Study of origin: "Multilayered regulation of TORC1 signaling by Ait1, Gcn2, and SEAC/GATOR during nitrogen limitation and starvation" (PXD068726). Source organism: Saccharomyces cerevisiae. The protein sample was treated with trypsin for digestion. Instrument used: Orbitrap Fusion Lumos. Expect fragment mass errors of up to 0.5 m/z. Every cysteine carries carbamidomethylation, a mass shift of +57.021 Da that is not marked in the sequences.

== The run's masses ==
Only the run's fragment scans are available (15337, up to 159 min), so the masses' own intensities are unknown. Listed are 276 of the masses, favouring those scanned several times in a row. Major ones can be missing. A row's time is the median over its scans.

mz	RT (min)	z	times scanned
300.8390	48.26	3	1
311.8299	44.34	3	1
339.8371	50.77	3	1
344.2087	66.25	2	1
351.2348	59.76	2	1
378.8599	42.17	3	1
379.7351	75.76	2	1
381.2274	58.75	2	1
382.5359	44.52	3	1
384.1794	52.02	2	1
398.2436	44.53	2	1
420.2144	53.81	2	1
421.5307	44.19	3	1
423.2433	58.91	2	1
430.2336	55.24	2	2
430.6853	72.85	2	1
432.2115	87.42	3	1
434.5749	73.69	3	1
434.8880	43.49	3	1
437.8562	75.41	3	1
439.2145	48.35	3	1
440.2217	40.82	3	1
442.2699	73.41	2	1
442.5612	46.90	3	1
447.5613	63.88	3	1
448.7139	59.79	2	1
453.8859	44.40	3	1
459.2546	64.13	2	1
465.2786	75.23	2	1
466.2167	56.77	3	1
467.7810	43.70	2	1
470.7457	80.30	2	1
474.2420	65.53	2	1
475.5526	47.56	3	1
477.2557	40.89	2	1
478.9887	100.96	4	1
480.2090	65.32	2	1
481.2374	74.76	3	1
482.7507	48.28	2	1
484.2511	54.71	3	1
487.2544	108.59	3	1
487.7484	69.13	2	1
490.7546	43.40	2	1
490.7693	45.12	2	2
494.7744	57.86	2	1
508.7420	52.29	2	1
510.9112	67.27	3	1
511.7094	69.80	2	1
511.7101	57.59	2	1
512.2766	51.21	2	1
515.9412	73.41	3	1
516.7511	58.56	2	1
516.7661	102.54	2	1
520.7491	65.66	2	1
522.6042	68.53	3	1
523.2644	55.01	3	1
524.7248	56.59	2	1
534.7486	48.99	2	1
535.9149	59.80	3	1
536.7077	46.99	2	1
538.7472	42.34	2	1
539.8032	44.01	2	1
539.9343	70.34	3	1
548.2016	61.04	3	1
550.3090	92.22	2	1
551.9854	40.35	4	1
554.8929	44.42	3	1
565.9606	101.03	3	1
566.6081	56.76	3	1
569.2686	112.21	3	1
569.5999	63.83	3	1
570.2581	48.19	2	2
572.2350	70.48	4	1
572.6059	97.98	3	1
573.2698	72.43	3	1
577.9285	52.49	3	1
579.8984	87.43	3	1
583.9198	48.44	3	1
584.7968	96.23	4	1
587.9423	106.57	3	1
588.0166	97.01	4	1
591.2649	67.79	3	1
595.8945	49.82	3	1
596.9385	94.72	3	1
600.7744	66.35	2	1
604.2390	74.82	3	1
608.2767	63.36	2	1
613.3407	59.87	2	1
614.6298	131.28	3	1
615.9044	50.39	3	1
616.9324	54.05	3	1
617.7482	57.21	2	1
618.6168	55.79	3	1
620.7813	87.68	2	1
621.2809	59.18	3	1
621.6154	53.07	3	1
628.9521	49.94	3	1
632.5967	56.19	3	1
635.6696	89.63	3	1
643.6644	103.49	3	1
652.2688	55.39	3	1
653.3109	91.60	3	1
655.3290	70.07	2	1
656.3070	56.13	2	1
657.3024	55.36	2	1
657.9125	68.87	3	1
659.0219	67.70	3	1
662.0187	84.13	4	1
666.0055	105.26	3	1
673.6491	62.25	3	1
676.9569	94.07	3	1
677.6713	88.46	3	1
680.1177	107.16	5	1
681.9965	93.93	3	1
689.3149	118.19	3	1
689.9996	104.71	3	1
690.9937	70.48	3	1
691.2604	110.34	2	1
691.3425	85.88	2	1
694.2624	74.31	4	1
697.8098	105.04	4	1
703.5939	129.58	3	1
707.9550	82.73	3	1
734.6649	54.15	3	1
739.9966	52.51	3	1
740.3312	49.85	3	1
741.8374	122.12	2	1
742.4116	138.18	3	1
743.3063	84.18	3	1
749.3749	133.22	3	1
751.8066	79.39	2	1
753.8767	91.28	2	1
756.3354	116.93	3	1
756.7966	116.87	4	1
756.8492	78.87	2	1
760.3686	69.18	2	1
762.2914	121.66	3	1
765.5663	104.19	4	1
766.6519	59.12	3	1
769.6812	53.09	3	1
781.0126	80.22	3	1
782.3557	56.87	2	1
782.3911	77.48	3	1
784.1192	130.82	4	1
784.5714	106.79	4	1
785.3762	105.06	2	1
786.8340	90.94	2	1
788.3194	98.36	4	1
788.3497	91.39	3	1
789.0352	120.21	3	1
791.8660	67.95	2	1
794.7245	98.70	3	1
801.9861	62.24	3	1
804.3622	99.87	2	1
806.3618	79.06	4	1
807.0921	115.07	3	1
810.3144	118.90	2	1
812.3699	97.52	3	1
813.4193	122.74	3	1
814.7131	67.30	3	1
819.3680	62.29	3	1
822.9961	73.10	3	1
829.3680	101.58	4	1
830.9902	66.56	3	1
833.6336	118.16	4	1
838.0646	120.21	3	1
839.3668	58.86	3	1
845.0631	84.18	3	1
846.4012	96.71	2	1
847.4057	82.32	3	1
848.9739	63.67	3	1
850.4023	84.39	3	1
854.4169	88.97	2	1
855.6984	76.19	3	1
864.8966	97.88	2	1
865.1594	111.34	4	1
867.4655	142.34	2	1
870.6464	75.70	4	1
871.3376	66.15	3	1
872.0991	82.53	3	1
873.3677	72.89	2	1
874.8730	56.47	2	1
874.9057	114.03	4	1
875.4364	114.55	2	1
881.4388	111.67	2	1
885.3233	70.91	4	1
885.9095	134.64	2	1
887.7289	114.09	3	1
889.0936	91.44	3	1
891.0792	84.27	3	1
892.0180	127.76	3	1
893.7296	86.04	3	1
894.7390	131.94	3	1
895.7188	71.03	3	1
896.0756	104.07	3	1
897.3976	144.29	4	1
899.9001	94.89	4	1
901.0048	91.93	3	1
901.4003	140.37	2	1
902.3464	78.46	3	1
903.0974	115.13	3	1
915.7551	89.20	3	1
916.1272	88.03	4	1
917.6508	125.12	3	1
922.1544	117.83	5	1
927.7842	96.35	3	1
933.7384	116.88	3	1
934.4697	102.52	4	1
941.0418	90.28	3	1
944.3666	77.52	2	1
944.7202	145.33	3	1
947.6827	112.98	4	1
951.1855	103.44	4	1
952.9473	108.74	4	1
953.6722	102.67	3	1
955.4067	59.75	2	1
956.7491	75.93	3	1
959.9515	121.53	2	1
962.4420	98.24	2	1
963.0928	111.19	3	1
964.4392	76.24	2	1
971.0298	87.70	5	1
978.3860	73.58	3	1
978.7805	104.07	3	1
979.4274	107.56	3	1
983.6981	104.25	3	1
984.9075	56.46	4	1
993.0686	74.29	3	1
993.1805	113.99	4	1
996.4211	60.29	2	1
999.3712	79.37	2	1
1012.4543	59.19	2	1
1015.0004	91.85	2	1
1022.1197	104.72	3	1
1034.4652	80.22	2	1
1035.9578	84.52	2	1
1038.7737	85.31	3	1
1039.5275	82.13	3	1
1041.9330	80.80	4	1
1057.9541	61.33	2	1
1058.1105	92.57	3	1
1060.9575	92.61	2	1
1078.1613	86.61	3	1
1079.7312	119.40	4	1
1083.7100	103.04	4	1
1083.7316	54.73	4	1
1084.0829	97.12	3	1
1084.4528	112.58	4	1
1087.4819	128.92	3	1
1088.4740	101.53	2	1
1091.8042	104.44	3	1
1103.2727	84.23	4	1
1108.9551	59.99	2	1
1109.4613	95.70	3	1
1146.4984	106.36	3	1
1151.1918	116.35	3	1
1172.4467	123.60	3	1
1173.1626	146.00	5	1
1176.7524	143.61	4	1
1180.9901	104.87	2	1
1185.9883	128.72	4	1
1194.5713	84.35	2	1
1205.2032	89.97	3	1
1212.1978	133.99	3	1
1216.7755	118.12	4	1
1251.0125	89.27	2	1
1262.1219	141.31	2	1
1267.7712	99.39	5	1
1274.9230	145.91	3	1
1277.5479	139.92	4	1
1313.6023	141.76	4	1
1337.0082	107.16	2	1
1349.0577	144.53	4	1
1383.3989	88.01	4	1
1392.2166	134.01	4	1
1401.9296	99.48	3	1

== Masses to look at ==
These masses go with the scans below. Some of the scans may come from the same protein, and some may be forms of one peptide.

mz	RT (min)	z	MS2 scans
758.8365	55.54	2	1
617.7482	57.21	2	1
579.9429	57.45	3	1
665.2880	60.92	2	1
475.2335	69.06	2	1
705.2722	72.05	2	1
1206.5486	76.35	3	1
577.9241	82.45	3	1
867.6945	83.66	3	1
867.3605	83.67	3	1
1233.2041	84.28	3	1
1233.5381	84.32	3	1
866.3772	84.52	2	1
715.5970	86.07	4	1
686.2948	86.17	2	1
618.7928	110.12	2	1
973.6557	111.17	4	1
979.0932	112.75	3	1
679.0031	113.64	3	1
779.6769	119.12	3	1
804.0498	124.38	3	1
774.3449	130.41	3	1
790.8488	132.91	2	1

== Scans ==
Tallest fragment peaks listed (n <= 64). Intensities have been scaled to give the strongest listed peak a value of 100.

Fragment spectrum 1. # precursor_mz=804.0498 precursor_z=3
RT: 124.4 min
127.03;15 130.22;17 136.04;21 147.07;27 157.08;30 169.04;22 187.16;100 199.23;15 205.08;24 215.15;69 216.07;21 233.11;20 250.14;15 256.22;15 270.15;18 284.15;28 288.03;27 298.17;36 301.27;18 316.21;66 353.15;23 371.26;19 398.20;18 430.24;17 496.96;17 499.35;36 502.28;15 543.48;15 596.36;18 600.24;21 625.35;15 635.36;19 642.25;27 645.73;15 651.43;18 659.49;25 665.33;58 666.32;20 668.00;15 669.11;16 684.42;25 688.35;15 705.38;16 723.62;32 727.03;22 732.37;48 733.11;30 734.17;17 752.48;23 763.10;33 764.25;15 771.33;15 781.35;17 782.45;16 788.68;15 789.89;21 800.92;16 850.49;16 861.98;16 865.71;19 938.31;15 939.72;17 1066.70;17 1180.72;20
Fragment matches: 147.07 y1, 187.16 a2, 215.15 b2, 250.14 y4^2, 298.17 b3-18, 316.21 b3, 499.35 y4, 665.33 y6-98, 666.32 y5, 733.11 y12^2, 752.48 y7-98, 781.35 y13^2 or b14^2, 789.89 y14-98^2, 850.49 y7
Peptide call: DVTMSSLDPWNSNISPS[+79.9663]PVRK - 0.98

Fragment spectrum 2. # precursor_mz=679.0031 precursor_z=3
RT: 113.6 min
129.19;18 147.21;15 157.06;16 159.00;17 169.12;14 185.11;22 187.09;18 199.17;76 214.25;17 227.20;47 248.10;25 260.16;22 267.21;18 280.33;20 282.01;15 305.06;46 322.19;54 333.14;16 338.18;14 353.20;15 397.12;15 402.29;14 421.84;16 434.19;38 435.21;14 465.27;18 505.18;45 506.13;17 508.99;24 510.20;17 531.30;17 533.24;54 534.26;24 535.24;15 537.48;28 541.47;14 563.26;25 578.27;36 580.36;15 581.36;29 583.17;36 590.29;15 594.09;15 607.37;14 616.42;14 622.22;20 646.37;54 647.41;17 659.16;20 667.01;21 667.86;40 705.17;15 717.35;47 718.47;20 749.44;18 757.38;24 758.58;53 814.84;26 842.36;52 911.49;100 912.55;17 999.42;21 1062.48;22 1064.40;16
Fragment matches: 147.21 y1, 248.10 y2, 267.21 y5^2, 434.19 y4, 435.21 y4 iso1, 465.27 b5-98, 533.24 y5, 534.26 y5 iso1, 563.26 b5, 578.27 b6-98, 717.35 y7, 718.47 y7 iso1, 911.49 y17^2
Peptide call: VNT[+79.9663]PAIDENGNLAIVGETK - 0.99

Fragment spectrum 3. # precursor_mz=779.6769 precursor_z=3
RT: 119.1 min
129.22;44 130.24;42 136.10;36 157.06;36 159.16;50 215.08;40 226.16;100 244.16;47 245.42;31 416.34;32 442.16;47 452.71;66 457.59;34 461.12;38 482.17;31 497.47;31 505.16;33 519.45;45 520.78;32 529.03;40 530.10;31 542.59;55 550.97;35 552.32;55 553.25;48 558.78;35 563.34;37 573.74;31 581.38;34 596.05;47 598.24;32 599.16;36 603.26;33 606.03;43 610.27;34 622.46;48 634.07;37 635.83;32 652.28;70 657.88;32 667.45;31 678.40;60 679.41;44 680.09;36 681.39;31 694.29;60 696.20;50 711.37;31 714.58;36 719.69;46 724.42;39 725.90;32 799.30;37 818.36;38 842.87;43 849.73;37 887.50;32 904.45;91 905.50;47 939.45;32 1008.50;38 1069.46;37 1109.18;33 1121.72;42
Fragment matches: 129.22 a1, 598.24 b6-98, 694.29 y5, 696.20 b6, 904.45 y7 or y14^2, 1069.46 b9
Peptide call: RGSDLS[+79.9663]PFEM[+15.9949]ESPLFEENR with an M+1 precursor - 0.75 or something else - 0.25

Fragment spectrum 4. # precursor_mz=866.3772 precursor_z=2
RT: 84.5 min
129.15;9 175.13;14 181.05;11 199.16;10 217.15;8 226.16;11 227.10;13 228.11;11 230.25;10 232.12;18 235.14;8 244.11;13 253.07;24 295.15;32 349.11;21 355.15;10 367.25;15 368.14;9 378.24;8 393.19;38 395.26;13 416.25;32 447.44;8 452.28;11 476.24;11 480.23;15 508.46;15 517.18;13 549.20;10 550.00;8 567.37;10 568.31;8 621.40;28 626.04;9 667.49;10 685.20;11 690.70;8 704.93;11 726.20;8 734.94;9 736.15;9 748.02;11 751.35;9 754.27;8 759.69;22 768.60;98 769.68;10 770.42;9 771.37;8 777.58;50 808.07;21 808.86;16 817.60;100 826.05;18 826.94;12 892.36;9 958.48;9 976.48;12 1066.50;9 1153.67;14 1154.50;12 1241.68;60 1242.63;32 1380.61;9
Fragment matches: 175.13 y1, 232.12 y2, 235.14 b2-18, 253.07 b2, 349.11 b3-18, 367.25 b3, 378.24 y3-17, 395.26 y3, 452.28 a4 or y7^2, 480.23 b4, 549.20 b5-18, 567.37 b5, 621.40 y5, 1066.50 y10-98, 1380.61 y13-98
Peptide call: HDNLSSSSS[+79.9663]DIIYGR with an M+1 precursor - 0.35 or HDNLSS[+79.9663]SSSDIIYGR with an M+1 precursor - 0.20 or HDNLSSSS[+79.9663]SDIIYGR with an M+1 precursor - 0.20 or HDNLSSS[+79.9663]SSDIIYGR with an M+1 precursor - 0.10
Same sequence; the site is what is uncertain.

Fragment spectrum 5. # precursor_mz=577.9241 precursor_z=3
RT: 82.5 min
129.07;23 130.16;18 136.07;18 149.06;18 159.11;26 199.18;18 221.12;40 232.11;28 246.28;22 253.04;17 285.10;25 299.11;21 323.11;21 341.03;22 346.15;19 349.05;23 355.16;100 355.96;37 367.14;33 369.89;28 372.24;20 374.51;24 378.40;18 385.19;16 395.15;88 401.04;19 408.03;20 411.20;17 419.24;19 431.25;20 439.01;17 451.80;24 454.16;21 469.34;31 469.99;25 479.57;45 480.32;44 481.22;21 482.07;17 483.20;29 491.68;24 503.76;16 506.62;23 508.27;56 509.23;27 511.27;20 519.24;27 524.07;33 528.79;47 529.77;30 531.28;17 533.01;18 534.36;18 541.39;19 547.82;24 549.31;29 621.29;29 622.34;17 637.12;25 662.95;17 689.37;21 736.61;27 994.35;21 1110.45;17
Fragment matches: 136.07 imm. Y, 232.11 y2, 253.04 b2, 367.14 b3, 395.15 y3, 411.20 b7^2, 480.32 b4, 506.62 b10-98^2, 508.27 y4, 549.31 b5-18, 621.29 y5, 1110.45 b10
Peptide call: HDNLSSS[+79.9663]SSDIIYGR with an M+1 precursor - 0.30 or HDNLSS[+79.9663]SSSDIIYGR with an M+1 precursor - 0.25 or HDNLS[+79.9663]SSSSDIIYGR with an M+1 precursor - 0.15 or HDNLSSSS[+79.9663]SDIIYGR with an M+1 precursor - 0.15 or something else - 0.15
Same sequence; the site is what is uncertain.

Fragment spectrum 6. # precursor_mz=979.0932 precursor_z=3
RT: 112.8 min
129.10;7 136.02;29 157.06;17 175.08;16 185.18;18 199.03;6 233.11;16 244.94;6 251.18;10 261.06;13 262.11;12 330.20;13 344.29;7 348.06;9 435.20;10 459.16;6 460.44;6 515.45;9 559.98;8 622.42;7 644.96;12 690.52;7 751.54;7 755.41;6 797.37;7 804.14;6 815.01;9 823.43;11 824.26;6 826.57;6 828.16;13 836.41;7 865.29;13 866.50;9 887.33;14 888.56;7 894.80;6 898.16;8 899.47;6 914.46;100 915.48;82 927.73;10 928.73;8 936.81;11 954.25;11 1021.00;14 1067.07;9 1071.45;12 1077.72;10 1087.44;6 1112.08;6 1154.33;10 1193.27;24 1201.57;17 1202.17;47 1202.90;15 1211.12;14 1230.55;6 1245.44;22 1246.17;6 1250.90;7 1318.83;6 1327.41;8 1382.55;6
Fragment matches: 136.02 imm. Y, 157.06 a2 or y1-18, 175.08 y1, 185.18 b2, 330.20 b3-18, 348.06 b3, 435.20 b4, 751.54 y7, 826.57 y14^2, 865.29 y8, 899.47 y16-98^2, 1021.00 y19-98^2, 1071.45 y20-98^2, 1202.17 y21^2, 1250.90 y22^2
Peptide call: SPYSPYTGEGMLYNRS[+79.9663]ADNLMASSSR with an M+1 precursor - 0.95

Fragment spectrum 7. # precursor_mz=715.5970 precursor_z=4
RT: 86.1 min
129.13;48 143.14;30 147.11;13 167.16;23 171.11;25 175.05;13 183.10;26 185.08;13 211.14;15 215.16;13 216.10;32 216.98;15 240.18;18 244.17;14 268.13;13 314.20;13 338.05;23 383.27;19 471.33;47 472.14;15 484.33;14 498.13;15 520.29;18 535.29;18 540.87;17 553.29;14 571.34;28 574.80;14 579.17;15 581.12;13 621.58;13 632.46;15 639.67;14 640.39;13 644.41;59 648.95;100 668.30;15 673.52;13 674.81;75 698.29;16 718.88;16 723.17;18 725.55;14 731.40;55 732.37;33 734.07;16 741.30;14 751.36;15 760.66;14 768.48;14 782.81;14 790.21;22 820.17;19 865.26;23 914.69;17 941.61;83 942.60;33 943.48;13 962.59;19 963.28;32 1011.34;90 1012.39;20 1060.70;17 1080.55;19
Fragment matches: 143.14 a2, 171.11 b2, 175.05 y1, 240.18 b3-98, 338.05 b3, 471.33 y8^2, 535.29 y9^2, 553.29 b6-98, 644.41 y5, 731.40 y6, 732.37 y6 iso1, 741.30 b8-98, 751.36 y13^2, 820.17 y14^2 or b23^3, 941.61 y8, 942.60 y8 iso1, 962.59 y17^2, 1011.34 y18^2
Peptide call: AVS[+79.9663]PTDSTPPSTHTEDSKPISEINLR - 0.85 or AVSPTDST[+79.9663]PPSTHTEDSKPISEINLR - 0.05
Same sequence; the site is what is uncertain.

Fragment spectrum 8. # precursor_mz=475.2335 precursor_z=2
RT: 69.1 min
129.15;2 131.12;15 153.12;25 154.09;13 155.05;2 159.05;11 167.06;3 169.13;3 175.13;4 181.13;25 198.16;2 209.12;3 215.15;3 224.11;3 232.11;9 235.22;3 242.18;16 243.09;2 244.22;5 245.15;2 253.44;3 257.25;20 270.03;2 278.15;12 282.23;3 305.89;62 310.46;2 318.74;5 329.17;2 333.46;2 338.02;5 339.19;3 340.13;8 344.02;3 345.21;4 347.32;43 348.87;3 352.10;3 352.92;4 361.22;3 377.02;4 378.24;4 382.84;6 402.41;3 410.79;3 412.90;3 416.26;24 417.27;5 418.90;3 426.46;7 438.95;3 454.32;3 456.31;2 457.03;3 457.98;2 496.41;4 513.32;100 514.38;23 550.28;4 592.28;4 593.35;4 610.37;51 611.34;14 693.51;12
Fragment matches: 131.12 a2, 159.05 b2, 175.13 y1, 215.15 y2-17, 232.11 y2, 242.18 b3-98, 257.25 y5^2, 305.89 y6^2, 339.19 b4-98, 340.13 b3, 345.21 y3, 347.32 y7-98^2, 416.26 y4, 417.27 y4 iso1, 513.32 y5, 514.38 y5 iso1, 593.35 y6-17, 610.37 y6, 611.34 y6 iso1, 693.51 y7-98
Peptide call: SAT[+79.9663]PPAIGR - 0.98

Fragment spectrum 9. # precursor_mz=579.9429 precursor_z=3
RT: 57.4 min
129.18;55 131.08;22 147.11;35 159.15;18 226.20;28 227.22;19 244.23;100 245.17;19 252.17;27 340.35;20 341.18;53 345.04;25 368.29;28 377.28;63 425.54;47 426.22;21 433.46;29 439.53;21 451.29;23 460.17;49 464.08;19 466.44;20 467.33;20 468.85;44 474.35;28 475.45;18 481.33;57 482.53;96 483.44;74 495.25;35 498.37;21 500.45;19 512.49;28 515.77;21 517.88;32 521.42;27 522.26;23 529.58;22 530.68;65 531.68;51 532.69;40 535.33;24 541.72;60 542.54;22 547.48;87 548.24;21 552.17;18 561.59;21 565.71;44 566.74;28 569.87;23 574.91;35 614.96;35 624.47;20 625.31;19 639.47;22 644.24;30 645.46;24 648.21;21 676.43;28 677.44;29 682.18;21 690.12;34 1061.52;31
Fragment matches: -
Peptide call: unknown

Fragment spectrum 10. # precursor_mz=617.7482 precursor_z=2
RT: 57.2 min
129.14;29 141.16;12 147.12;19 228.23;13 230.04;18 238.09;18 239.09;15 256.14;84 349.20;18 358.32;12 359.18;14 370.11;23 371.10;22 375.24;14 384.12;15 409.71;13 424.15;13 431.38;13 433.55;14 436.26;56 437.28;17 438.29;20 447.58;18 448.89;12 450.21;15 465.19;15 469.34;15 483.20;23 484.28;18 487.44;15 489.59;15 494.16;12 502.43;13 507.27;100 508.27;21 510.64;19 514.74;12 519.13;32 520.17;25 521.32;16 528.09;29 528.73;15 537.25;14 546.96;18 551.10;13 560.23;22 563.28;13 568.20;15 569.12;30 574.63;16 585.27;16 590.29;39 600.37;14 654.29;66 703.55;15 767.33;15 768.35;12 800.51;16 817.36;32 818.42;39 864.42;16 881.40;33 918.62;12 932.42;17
Fragment matches: 141.16 b2-98, 239.09 b2, 256.14 b3-98, 349.20 y3, 370.11 b4-98, 436.26 y4, 437.28 y4 iso1, 450.21 b4-18, 483.20 b5-98, 507.27 y5, 508.27 y5 iso1, 563.28 b5-18, 654.29 y6, 767.33 y7, 864.42 y8-17, 881.40 y8
Peptide call: S[+79.9663]ADNLM[+15.9949]ASSSR - 0.99

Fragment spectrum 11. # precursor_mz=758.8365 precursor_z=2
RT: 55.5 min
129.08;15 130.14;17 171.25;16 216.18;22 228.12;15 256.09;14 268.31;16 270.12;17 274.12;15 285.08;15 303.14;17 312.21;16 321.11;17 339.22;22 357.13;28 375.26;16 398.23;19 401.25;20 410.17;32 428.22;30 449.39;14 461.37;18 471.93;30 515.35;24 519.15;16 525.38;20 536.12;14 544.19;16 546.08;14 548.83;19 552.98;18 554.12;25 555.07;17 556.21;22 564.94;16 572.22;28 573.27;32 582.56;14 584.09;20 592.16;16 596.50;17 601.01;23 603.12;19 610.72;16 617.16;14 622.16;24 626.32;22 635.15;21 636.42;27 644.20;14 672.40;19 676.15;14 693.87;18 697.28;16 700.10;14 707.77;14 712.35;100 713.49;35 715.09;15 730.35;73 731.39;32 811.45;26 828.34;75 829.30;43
Fragment matches: 130.14 y1-17, 216.18 y2-98, 256.09 b3-18, 274.12 b3, 303.14 y3-98, 357.13 b4-18, 375.26 b4, 401.25 y3, 461.37 y5-98 or a5, 471.93 y4, 572.22 b6-18, 573.27 b6-17 or y12-98^2, 672.40 b7-17, 730.35 y8-98, 828.34 y8, 829.30 y8 iso1
Peptide call: EGSTNTVPATSASS[+79.9663]K - 0.50 or EGSTNTVPATS[+79.9663]ASSK - 0.20 or EGSTNTVPATSAS[+79.9663]SK - 0.20
Same sequence; the site is what is uncertain.

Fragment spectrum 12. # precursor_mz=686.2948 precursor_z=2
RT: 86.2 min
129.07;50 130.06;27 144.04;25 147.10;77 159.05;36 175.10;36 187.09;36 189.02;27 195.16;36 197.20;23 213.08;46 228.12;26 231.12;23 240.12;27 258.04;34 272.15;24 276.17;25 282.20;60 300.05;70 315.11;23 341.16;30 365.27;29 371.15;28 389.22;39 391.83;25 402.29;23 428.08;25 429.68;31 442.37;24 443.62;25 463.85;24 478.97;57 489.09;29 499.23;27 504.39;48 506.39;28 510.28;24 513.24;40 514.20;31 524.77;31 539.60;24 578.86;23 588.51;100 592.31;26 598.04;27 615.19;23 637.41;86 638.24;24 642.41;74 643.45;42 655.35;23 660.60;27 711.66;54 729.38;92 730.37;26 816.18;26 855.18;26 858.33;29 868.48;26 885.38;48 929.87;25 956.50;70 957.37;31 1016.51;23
Fragment matches: 129.07 y1-18, 144.04 b1, 147.10 y1, 213.08 b2-18, 231.12 b2, 276.17 y2, 300.05 b3-18, 365.27 y6^2, 371.15 b4-18, 389.22 y3 or b4, 478.97 y9-98^2, 504.39 y4, 637.41 p-98^2, 729.38 y6, 730.37 y6 iso1, 868.48 b8, 885.38 b9-98 or y8-98, 956.50 y9-98, 957.37 y9-98 iso1
Peptide call: [+42.0106]-TSSASS[+79.9663]PQDLEK - 0.45 or [+42.0106]-TSS[+79.9663]ASSPQDLEK - 0.30 or [+42.0106]-TSSAS[+79.9663]SPQDLEK - 0.20
Same sequence; the site is what is uncertain.

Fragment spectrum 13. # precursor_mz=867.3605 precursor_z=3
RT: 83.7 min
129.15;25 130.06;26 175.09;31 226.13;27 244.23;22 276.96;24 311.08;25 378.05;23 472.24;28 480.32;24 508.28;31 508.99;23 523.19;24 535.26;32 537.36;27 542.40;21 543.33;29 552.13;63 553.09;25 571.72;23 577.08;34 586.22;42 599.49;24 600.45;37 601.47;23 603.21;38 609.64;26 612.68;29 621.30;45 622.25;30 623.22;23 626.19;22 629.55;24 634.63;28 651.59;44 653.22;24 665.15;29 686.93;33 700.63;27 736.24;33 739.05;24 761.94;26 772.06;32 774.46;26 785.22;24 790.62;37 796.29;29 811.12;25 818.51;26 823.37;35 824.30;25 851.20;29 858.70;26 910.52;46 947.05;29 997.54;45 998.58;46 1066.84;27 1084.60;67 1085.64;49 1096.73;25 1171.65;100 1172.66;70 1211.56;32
Fragment matches: 175.09 y1, 311.08 y5^2, 508.28 y4, 523.19 b5-17, 586.22 y11^2, 603.21 y16^3 or y5-18, 609.64 b11-98^2, 621.30 y5, 736.24 y6, 790.62 b21^3, 823.37 y7, 910.52 y8, 997.54 y9, 1084.60 y10, 1085.64 y10 iso1, 1171.65 y20^2 or y11
Peptide call: GSNS[+79.9663]NSS[+79.9663]RHDNLSSSSSDIIYGR - 0.40 or GS[+79.9663]NSNSS[+79.9663]RHDNLSSSSSDIIYGR - 0.20 or GSNS[+79.9663]NS[+79.9663]SRHDNLSSSSSDIIYGR - 0.10 or GSNSNS[+79.9663]S[+79.9663]RHDNLSSSSSDIIYGR - 0.10 or something else - 0.20
Same sequence; the site is what is uncertain.

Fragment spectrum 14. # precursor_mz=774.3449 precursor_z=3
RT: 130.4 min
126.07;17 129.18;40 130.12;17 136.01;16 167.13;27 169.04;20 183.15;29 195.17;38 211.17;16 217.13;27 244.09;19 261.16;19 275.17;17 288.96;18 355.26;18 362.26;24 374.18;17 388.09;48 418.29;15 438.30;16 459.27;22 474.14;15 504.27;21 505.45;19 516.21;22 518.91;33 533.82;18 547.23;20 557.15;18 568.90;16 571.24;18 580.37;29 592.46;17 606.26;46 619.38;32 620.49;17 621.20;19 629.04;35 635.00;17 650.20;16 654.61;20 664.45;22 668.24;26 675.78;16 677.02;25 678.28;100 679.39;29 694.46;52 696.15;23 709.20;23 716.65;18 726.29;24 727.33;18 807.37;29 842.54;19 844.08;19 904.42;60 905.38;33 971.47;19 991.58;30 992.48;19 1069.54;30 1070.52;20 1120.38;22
Fragment matches: 129.18 a1, 418.29 y3, 547.23 y4, 678.28 b6-18, 679.39 b6-18 iso1, 694.46 y5, 696.15 b6, 709.20 b12^2, 807.37 y6, 842.54 b8-98, 904.42 y7, 905.38 y7 iso1, 971.47 b9-98, 991.58 y8, 992.48 y8 iso1, 1069.54 b9, 1070.52 b9 iso1, 1120.38 y9
Peptide call: RGSDLS[+79.9663]PFEMESPLFEENR with an M+1 precursor - 0.65 or RGS[+79.9663]DLSPFEMESPLFEENR with an M+1 precursor - 0.35
Same sequence; the site is what is uncertain.

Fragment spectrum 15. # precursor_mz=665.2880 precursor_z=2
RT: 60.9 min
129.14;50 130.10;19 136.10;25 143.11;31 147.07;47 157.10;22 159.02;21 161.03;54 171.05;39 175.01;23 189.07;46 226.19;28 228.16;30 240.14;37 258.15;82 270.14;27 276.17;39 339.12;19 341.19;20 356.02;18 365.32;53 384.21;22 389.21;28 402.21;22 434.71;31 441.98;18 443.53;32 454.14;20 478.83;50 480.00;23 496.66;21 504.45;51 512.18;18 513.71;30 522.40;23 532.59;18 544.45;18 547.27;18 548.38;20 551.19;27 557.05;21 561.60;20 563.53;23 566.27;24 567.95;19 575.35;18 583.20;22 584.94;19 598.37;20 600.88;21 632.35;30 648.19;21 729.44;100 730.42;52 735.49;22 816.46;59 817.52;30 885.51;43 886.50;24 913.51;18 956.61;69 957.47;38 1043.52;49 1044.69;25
Fragment matches: 129.14 y1-18, 147.07 y1, 161.03 a2, 171.05 b2-18, 189.07 b2, 258.15 b3-18, 276.17 y2 or b3, 365.32 y6^2, 389.21 y3, 504.45 y4, 522.40 y10-98^2, 583.20 b6-18, 632.35 y5, 729.44 y6, 730.42 y6 iso1, 816.46 y7, 817.52 y7 iso1, 885.51 y8-98, 886.50 y8-98 iso1, 1043.52 y10-98, 1044.69 y10-98 iso1
Peptide call: TSSAS[+79.9663]SPQDLEK - 0.75 or TSSASS[+79.9663]PQDLEK - 0.20
Same sequence; the site is what is uncertain.

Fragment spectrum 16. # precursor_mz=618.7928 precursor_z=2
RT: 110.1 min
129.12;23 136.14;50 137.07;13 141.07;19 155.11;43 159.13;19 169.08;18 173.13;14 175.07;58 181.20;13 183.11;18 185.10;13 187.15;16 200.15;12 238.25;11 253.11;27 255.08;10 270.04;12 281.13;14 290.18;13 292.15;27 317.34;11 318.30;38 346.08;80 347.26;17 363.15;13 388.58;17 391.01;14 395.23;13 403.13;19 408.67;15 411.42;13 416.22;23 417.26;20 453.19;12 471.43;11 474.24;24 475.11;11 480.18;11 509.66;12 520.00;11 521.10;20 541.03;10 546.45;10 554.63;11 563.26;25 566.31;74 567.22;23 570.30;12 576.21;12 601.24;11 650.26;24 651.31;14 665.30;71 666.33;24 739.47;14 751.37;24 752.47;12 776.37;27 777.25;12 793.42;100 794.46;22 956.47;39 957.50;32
Fragment matches: 136.14 imm. Y, 175.07 y1, 183.11 b2-98, 253.11 a2, 281.13 b2, 290.18 y2, 346.08 b3-98, 403.13 y3, 416.22 a3, 474.24 b4-98, 475.11 b4-98 iso1, 566.31 y4, 567.22 y4 iso1, 665.30 y5, 666.33 y5 iso1, 776.37 y6-17, 777.25 y6-17 iso1, 793.42 y6, 794.46 y6 iso1, 956.47 y7
Peptide call: S[+79.9663]IYQVYLDR - 0.99

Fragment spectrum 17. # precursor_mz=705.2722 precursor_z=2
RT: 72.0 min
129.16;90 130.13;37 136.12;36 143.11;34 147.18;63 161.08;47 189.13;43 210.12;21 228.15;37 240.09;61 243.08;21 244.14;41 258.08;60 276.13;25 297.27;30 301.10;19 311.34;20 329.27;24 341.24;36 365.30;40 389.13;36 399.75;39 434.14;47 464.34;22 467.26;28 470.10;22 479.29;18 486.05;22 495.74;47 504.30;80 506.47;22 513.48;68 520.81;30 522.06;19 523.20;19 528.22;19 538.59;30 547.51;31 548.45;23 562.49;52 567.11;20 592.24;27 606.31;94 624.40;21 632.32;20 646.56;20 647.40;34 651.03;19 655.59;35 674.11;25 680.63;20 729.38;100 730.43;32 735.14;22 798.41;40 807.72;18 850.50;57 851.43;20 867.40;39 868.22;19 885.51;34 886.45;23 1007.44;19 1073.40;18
Fragment matches: 129.16 y1-18, 147.18 y1, 161.08 a2, 189.13 b2, 258.08 b3-98, 276.13 y2, 329.27 b4-98, 365.30 y6^2, 389.13 y3, 399.75 y7-98^2, 504.30 y4, 528.22 y9^2, 562.49 y10-98^2, 632.32 y5, 729.38 y6, 730.43 y6 iso1, 798.41 y7-98, 885.51 y8-98, 886.45 y8-98 iso1
Peptide call: TSS[+79.9663]ASS[+79.9663]PQDLEK - 0.35 or TSSAS[+79.9663]S[+79.9663]PQDLEK - 0.20 or TSS[+79.9663]AS[+79.9663]SPQDLEK - 0.15 or TS[+79.9663]S[+79.9663]ASSPQDLEK - 0.10 or something else - 0.20
Same sequence; the site is what is uncertain.

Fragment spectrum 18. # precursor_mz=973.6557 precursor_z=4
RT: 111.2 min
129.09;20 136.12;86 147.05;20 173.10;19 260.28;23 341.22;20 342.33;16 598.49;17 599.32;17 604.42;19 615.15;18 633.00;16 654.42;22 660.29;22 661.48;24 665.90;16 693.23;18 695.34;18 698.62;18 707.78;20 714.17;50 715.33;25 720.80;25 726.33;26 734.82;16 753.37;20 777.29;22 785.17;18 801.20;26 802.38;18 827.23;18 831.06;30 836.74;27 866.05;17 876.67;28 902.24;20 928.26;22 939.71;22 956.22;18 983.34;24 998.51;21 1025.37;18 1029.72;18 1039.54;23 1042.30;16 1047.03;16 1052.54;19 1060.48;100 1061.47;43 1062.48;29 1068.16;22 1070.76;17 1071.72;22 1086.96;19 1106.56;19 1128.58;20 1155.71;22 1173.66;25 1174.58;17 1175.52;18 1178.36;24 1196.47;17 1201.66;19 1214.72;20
Fragment matches: -
Peptide call: unidentified

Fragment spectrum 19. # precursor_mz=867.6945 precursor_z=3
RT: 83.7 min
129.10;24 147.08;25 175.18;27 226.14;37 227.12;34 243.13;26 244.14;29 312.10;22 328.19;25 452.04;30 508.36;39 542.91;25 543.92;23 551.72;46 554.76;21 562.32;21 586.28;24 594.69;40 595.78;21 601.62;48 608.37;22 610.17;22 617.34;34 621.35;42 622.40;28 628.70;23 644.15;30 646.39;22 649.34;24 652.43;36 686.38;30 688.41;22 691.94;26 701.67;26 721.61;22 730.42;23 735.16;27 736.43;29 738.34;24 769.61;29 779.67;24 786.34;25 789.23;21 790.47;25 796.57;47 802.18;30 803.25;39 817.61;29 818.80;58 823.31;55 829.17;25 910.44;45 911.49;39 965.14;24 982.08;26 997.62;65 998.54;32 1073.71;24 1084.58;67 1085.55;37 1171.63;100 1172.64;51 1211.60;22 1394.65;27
Fragment matches: 175.18 y1, 328.19 b4-98, 508.36 y4, 542.91 y10^2, 586.28 y11^2, 601.62 b10^2, 610.17 b6-17 or b11-98^2, 621.35 y5, 736.43 y6, 790.47 b21^3, 802.18 b14^2, 823.31 y7, 910.44 y8, 997.62 y9, 998.54 y9 iso1, 1084.58 y10, 1085.55 y10 iso1, 1171.63 y11, 1172.64 y11 iso1
Peptide call: GS[+79.9663]NSNSS[+79.9663]RHDNLSSSSSDIIYGR with an M+1 precursor - 0.30 or GSNS[+79.9663]NSS[+79.9663]RHDNLSSSSSDIIYGR with an M+1 precursor - 0.30 or GS[+79.9663]NSNS[+79.9663]SRHDNLSSSSSDIIYGR with an M+1 precursor - 0.20 or GSNS[+79.9663]NS[+79.9663]SRHDNLSSSSSDIIYGR with an M+1 precursor - 0.15
Same sequence; the site is what is uncertain.

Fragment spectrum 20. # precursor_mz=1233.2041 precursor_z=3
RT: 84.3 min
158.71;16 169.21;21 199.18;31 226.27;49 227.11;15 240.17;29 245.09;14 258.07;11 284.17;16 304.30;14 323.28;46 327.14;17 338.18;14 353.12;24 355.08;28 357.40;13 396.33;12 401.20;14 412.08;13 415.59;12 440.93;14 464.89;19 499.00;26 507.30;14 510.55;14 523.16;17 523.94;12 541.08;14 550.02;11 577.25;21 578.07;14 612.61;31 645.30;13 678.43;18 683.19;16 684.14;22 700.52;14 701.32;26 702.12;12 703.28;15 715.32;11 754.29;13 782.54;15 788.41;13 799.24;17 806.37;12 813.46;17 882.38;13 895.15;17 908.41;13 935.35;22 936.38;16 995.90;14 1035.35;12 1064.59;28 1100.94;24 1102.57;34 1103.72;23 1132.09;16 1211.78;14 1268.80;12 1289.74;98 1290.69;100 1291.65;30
Fragment matches: 226.27 b2-18, 304.30 y2, 577.25 y5, 678.43 y6, 701.32 b7-98, 788.41 y7-18, 799.24 b7, 806.37 y7, 935.35 y8, 936.38 y8 iso1, 1064.59 y9, 1132.09 b24-18^2, 1268.80 b27-98^2, 1289.74 y11, 1290.69 y11 iso1
Peptide call: ENSTEAS[+79.9663]PSTDASAAPAATAPEGSQPQEEQTATTER - 0.45 or ENS[+79.9663]TEASPSTDASAAPAATAPEGSQPQEEQTATTER - 0.10 or ENST[+79.9663]EASPSTDASAAPAATAPEGSQPQEEQTATTER - 0.10 or ENSTEASPSTDASAAPAATAPEGS[+79.9663]QPQEEQTATTER - 0.05 or something else - 0.30
Same sequence; the site is what is uncertain.

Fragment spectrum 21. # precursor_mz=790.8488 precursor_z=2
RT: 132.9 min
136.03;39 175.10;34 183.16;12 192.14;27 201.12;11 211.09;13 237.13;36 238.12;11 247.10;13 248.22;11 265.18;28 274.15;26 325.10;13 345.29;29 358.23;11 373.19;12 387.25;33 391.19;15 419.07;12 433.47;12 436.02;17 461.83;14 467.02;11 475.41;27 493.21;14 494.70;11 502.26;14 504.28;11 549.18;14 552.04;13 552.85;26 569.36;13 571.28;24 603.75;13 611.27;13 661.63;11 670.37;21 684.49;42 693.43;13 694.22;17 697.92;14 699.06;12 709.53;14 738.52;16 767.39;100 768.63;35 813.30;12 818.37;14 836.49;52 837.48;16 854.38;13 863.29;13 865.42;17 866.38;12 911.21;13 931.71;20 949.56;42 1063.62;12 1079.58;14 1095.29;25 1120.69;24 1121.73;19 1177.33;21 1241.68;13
Fragment matches: 175.10 y1, 237.13 a2, 247.10 b2-18, 265.18 b2, 274.15 y2, 387.25 y3, 419.07 b4-17, 433.47 y7^2, 436.02 b4, 502.26 y4, 549.18 b5, 571.28 y5-98, 670.37 y6-98, 709.53 y12^2, 767.39 y7-98, 813.30 b7, 865.42 y7, 866.38 y7 iso1, 1177.33 b10-17
Peptide call: YTGNLS[+79.9663]PVS[+79.9663]DIVR - 0.99

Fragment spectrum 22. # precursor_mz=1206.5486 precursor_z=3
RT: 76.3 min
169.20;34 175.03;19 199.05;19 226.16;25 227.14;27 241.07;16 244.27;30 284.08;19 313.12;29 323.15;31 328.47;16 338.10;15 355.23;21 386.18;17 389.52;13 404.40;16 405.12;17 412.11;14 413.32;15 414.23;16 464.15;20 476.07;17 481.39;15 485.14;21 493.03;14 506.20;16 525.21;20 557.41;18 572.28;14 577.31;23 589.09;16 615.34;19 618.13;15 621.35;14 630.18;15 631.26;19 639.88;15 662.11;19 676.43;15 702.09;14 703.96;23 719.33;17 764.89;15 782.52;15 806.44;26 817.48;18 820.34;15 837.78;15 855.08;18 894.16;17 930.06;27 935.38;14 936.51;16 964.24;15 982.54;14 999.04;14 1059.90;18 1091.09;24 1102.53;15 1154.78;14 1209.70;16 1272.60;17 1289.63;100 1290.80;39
Fragment matches: 175.03 y1, 244.27 b2, 313.12 b3-18, 405.12 y3, 414.23 b4-18, 506.20 y4, 577.31 y5, 719.33 b7, 806.44 y7, 930.06 y17^2, 935.38 y8, 1272.60 y11-17, 1289.63 y11, 1290.80 y11 iso1
Peptide call: ENSTEASPSTDASAAPAATAPEGSQPQEEQTATTER - 0.90

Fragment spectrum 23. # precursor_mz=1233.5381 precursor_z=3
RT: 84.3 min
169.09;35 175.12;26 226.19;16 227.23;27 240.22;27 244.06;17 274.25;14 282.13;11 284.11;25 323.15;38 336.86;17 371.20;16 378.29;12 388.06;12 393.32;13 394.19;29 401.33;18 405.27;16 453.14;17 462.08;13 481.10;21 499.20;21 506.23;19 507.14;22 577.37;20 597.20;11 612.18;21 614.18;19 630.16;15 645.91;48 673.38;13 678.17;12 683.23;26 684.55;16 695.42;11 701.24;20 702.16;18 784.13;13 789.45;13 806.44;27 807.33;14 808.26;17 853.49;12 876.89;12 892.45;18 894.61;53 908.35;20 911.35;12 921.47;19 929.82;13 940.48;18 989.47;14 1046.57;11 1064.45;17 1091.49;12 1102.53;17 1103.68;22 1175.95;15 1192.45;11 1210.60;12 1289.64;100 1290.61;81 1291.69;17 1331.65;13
Fragment matches: 175.12 y1, 226.19 b2-18, 244.06 b2, 405.27 y3, 506.23 y4, 577.37 y5, 789.45 y7-17, 806.44 y7, 807.33 y7 iso1, 894.61 y16^2, 911.35 b19-18^2, 1064.45 y9, 1192.45 y10, 1289.64 y11, 1290.61 y11 iso1
Peptide call: ENSTEAS[+79.9663]PSTDASAAPAATAPEGSQPQEEQTATTER with an M+1 precursor - 0.25 or ENS[+79.9663]TEASPSTDASAAPAATAPEGSQPQEEQTATTER with an M+1 precursor - 0.25 or ENSTEASPSTDASAAPAAT[+79.9663]APEGSQPQEEQTATTER with an M+1 precursor - 0.15 or ENST[+79.9663]EASPSTDASAAPAATAPEGSQPQEEQTATTER with an M+1 precursor - 0.10 or something else - 0.25
Same sequence; the site is what is uncertain.

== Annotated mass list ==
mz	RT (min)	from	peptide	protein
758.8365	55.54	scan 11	EGSTNTVPATSASS[+79.9663]K (site uncertain)	RGC1
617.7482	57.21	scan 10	S[+79.9663]ADNLM[+15.9949]ASSSR	RGC1
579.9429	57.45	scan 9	no label	-
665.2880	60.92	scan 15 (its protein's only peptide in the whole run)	TSSAS[+79.9663]SPQDLEK (site uncertain)	ATO3 (rests on one peptide)
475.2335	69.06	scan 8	SAT[+79.9663]PPAIGR	SKG6
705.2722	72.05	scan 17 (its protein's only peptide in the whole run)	TSS[+79.9663]ASS[+79.9663]PQDLEK (site uncertain)	ATO3 (rests on one peptide)
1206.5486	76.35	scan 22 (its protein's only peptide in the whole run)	ENSTEASPSTDASAAPAATAPEGSQPQEEQTATTER	RAD23 (rests on one peptide)
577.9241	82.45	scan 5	HDNLSSS[+79.9663]SSDIIYGR with an M+1 precursor (site uncertain)	CCC1
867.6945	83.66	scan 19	GS[+79.9663]NSNSS[+79.9663]RHDNLSSSSSDIIYGR with an M+1 precursor (site uncertain)	CCC1
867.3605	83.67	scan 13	GSNS[+79.9663]NSS[+79.9663]RHDNLSSSSSDIIYGR (only a guess)	CCC1, if the peptide is right
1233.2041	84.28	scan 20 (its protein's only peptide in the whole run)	ENSTEAS[+79.9663]PSTDASAAPAATAPEGSQPQEEQTATTER (only a guess)	RAD23, if the peptide is right (rests on one peptide)
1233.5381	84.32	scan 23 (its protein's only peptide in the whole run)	ENSTEAS[+79.9663]PSTDASAAPAATAPEGSQPQEEQTATTER with an M+1 precursor (only a guess)	RAD23, if the peptide is right (rests on one peptide)
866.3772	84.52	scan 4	HDNLSSSSS[+79.9663]DIIYGR with an M+1 precursor (site uncertain)	CCC1
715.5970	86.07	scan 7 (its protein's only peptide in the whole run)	AVS[+79.9663]PTDSTPPSTHTEDSKPISEINLR (site uncertain)	TY1B-PR3 (or a close relative) (rests on one peptide)
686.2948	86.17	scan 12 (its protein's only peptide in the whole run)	[+42.0106]-TSSASS[+79.9663]PQDLEK (site uncertain)	ATO3 (rests on one peptide)
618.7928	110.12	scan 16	S[+79.9663]IYQVYLDR	SKG6
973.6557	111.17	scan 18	no label	-
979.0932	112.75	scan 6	SPYSPYTGEGMLYNRS[+79.9663]ADNLMASSSR with an M+1 precursor	RGC1
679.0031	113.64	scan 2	VNT[+79.9663]PAIDENGNLAIVGETK	RGC1
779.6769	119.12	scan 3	RGSDLS[+79.9663]PFEM[+15.9949]ESPLFEENR with an M+1 precursor (uncertain)	RGC1, if the peptide is right
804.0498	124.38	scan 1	DVTMSSLDPWNSNISPS[+79.9663]PVRK	AXL2
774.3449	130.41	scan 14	RGSDLS[+79.9663]PFEMESPLFEENR with an M+1 precursor (site uncertain)	RGC1
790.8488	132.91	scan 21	YTGNLS[+79.9663]PVS[+79.9663]DIVR	AXL2

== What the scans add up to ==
- Scans 1 and 21: 2 peptides of Axial budding pattern protein 2 (AXL2, P38928). These scans cover residues 668-680 and 709-729 of its 823 residues.
- Scans 2, 6, 10, 11 and 14: 5 peptides of Regulator of the glycerol channel 1 (RGC1, Q06108). These scans cover residues 815-833, 851-876, 964-982 and 1069-1083 of its 1083 residues. Scan 3 may belong here too.
- Scans 4, 5 and 19: 2 peptides of Protein CCC1 (CCC1, P47818). These scans cover residues 37-59 of its 322 residues. Scan 13 may belong here too.
- Scans 8 and 16: 2 peptides of Protein SKG6 (SKG6, P32900). These scans cover residues 167-175 and 369-377 of its 734 residues.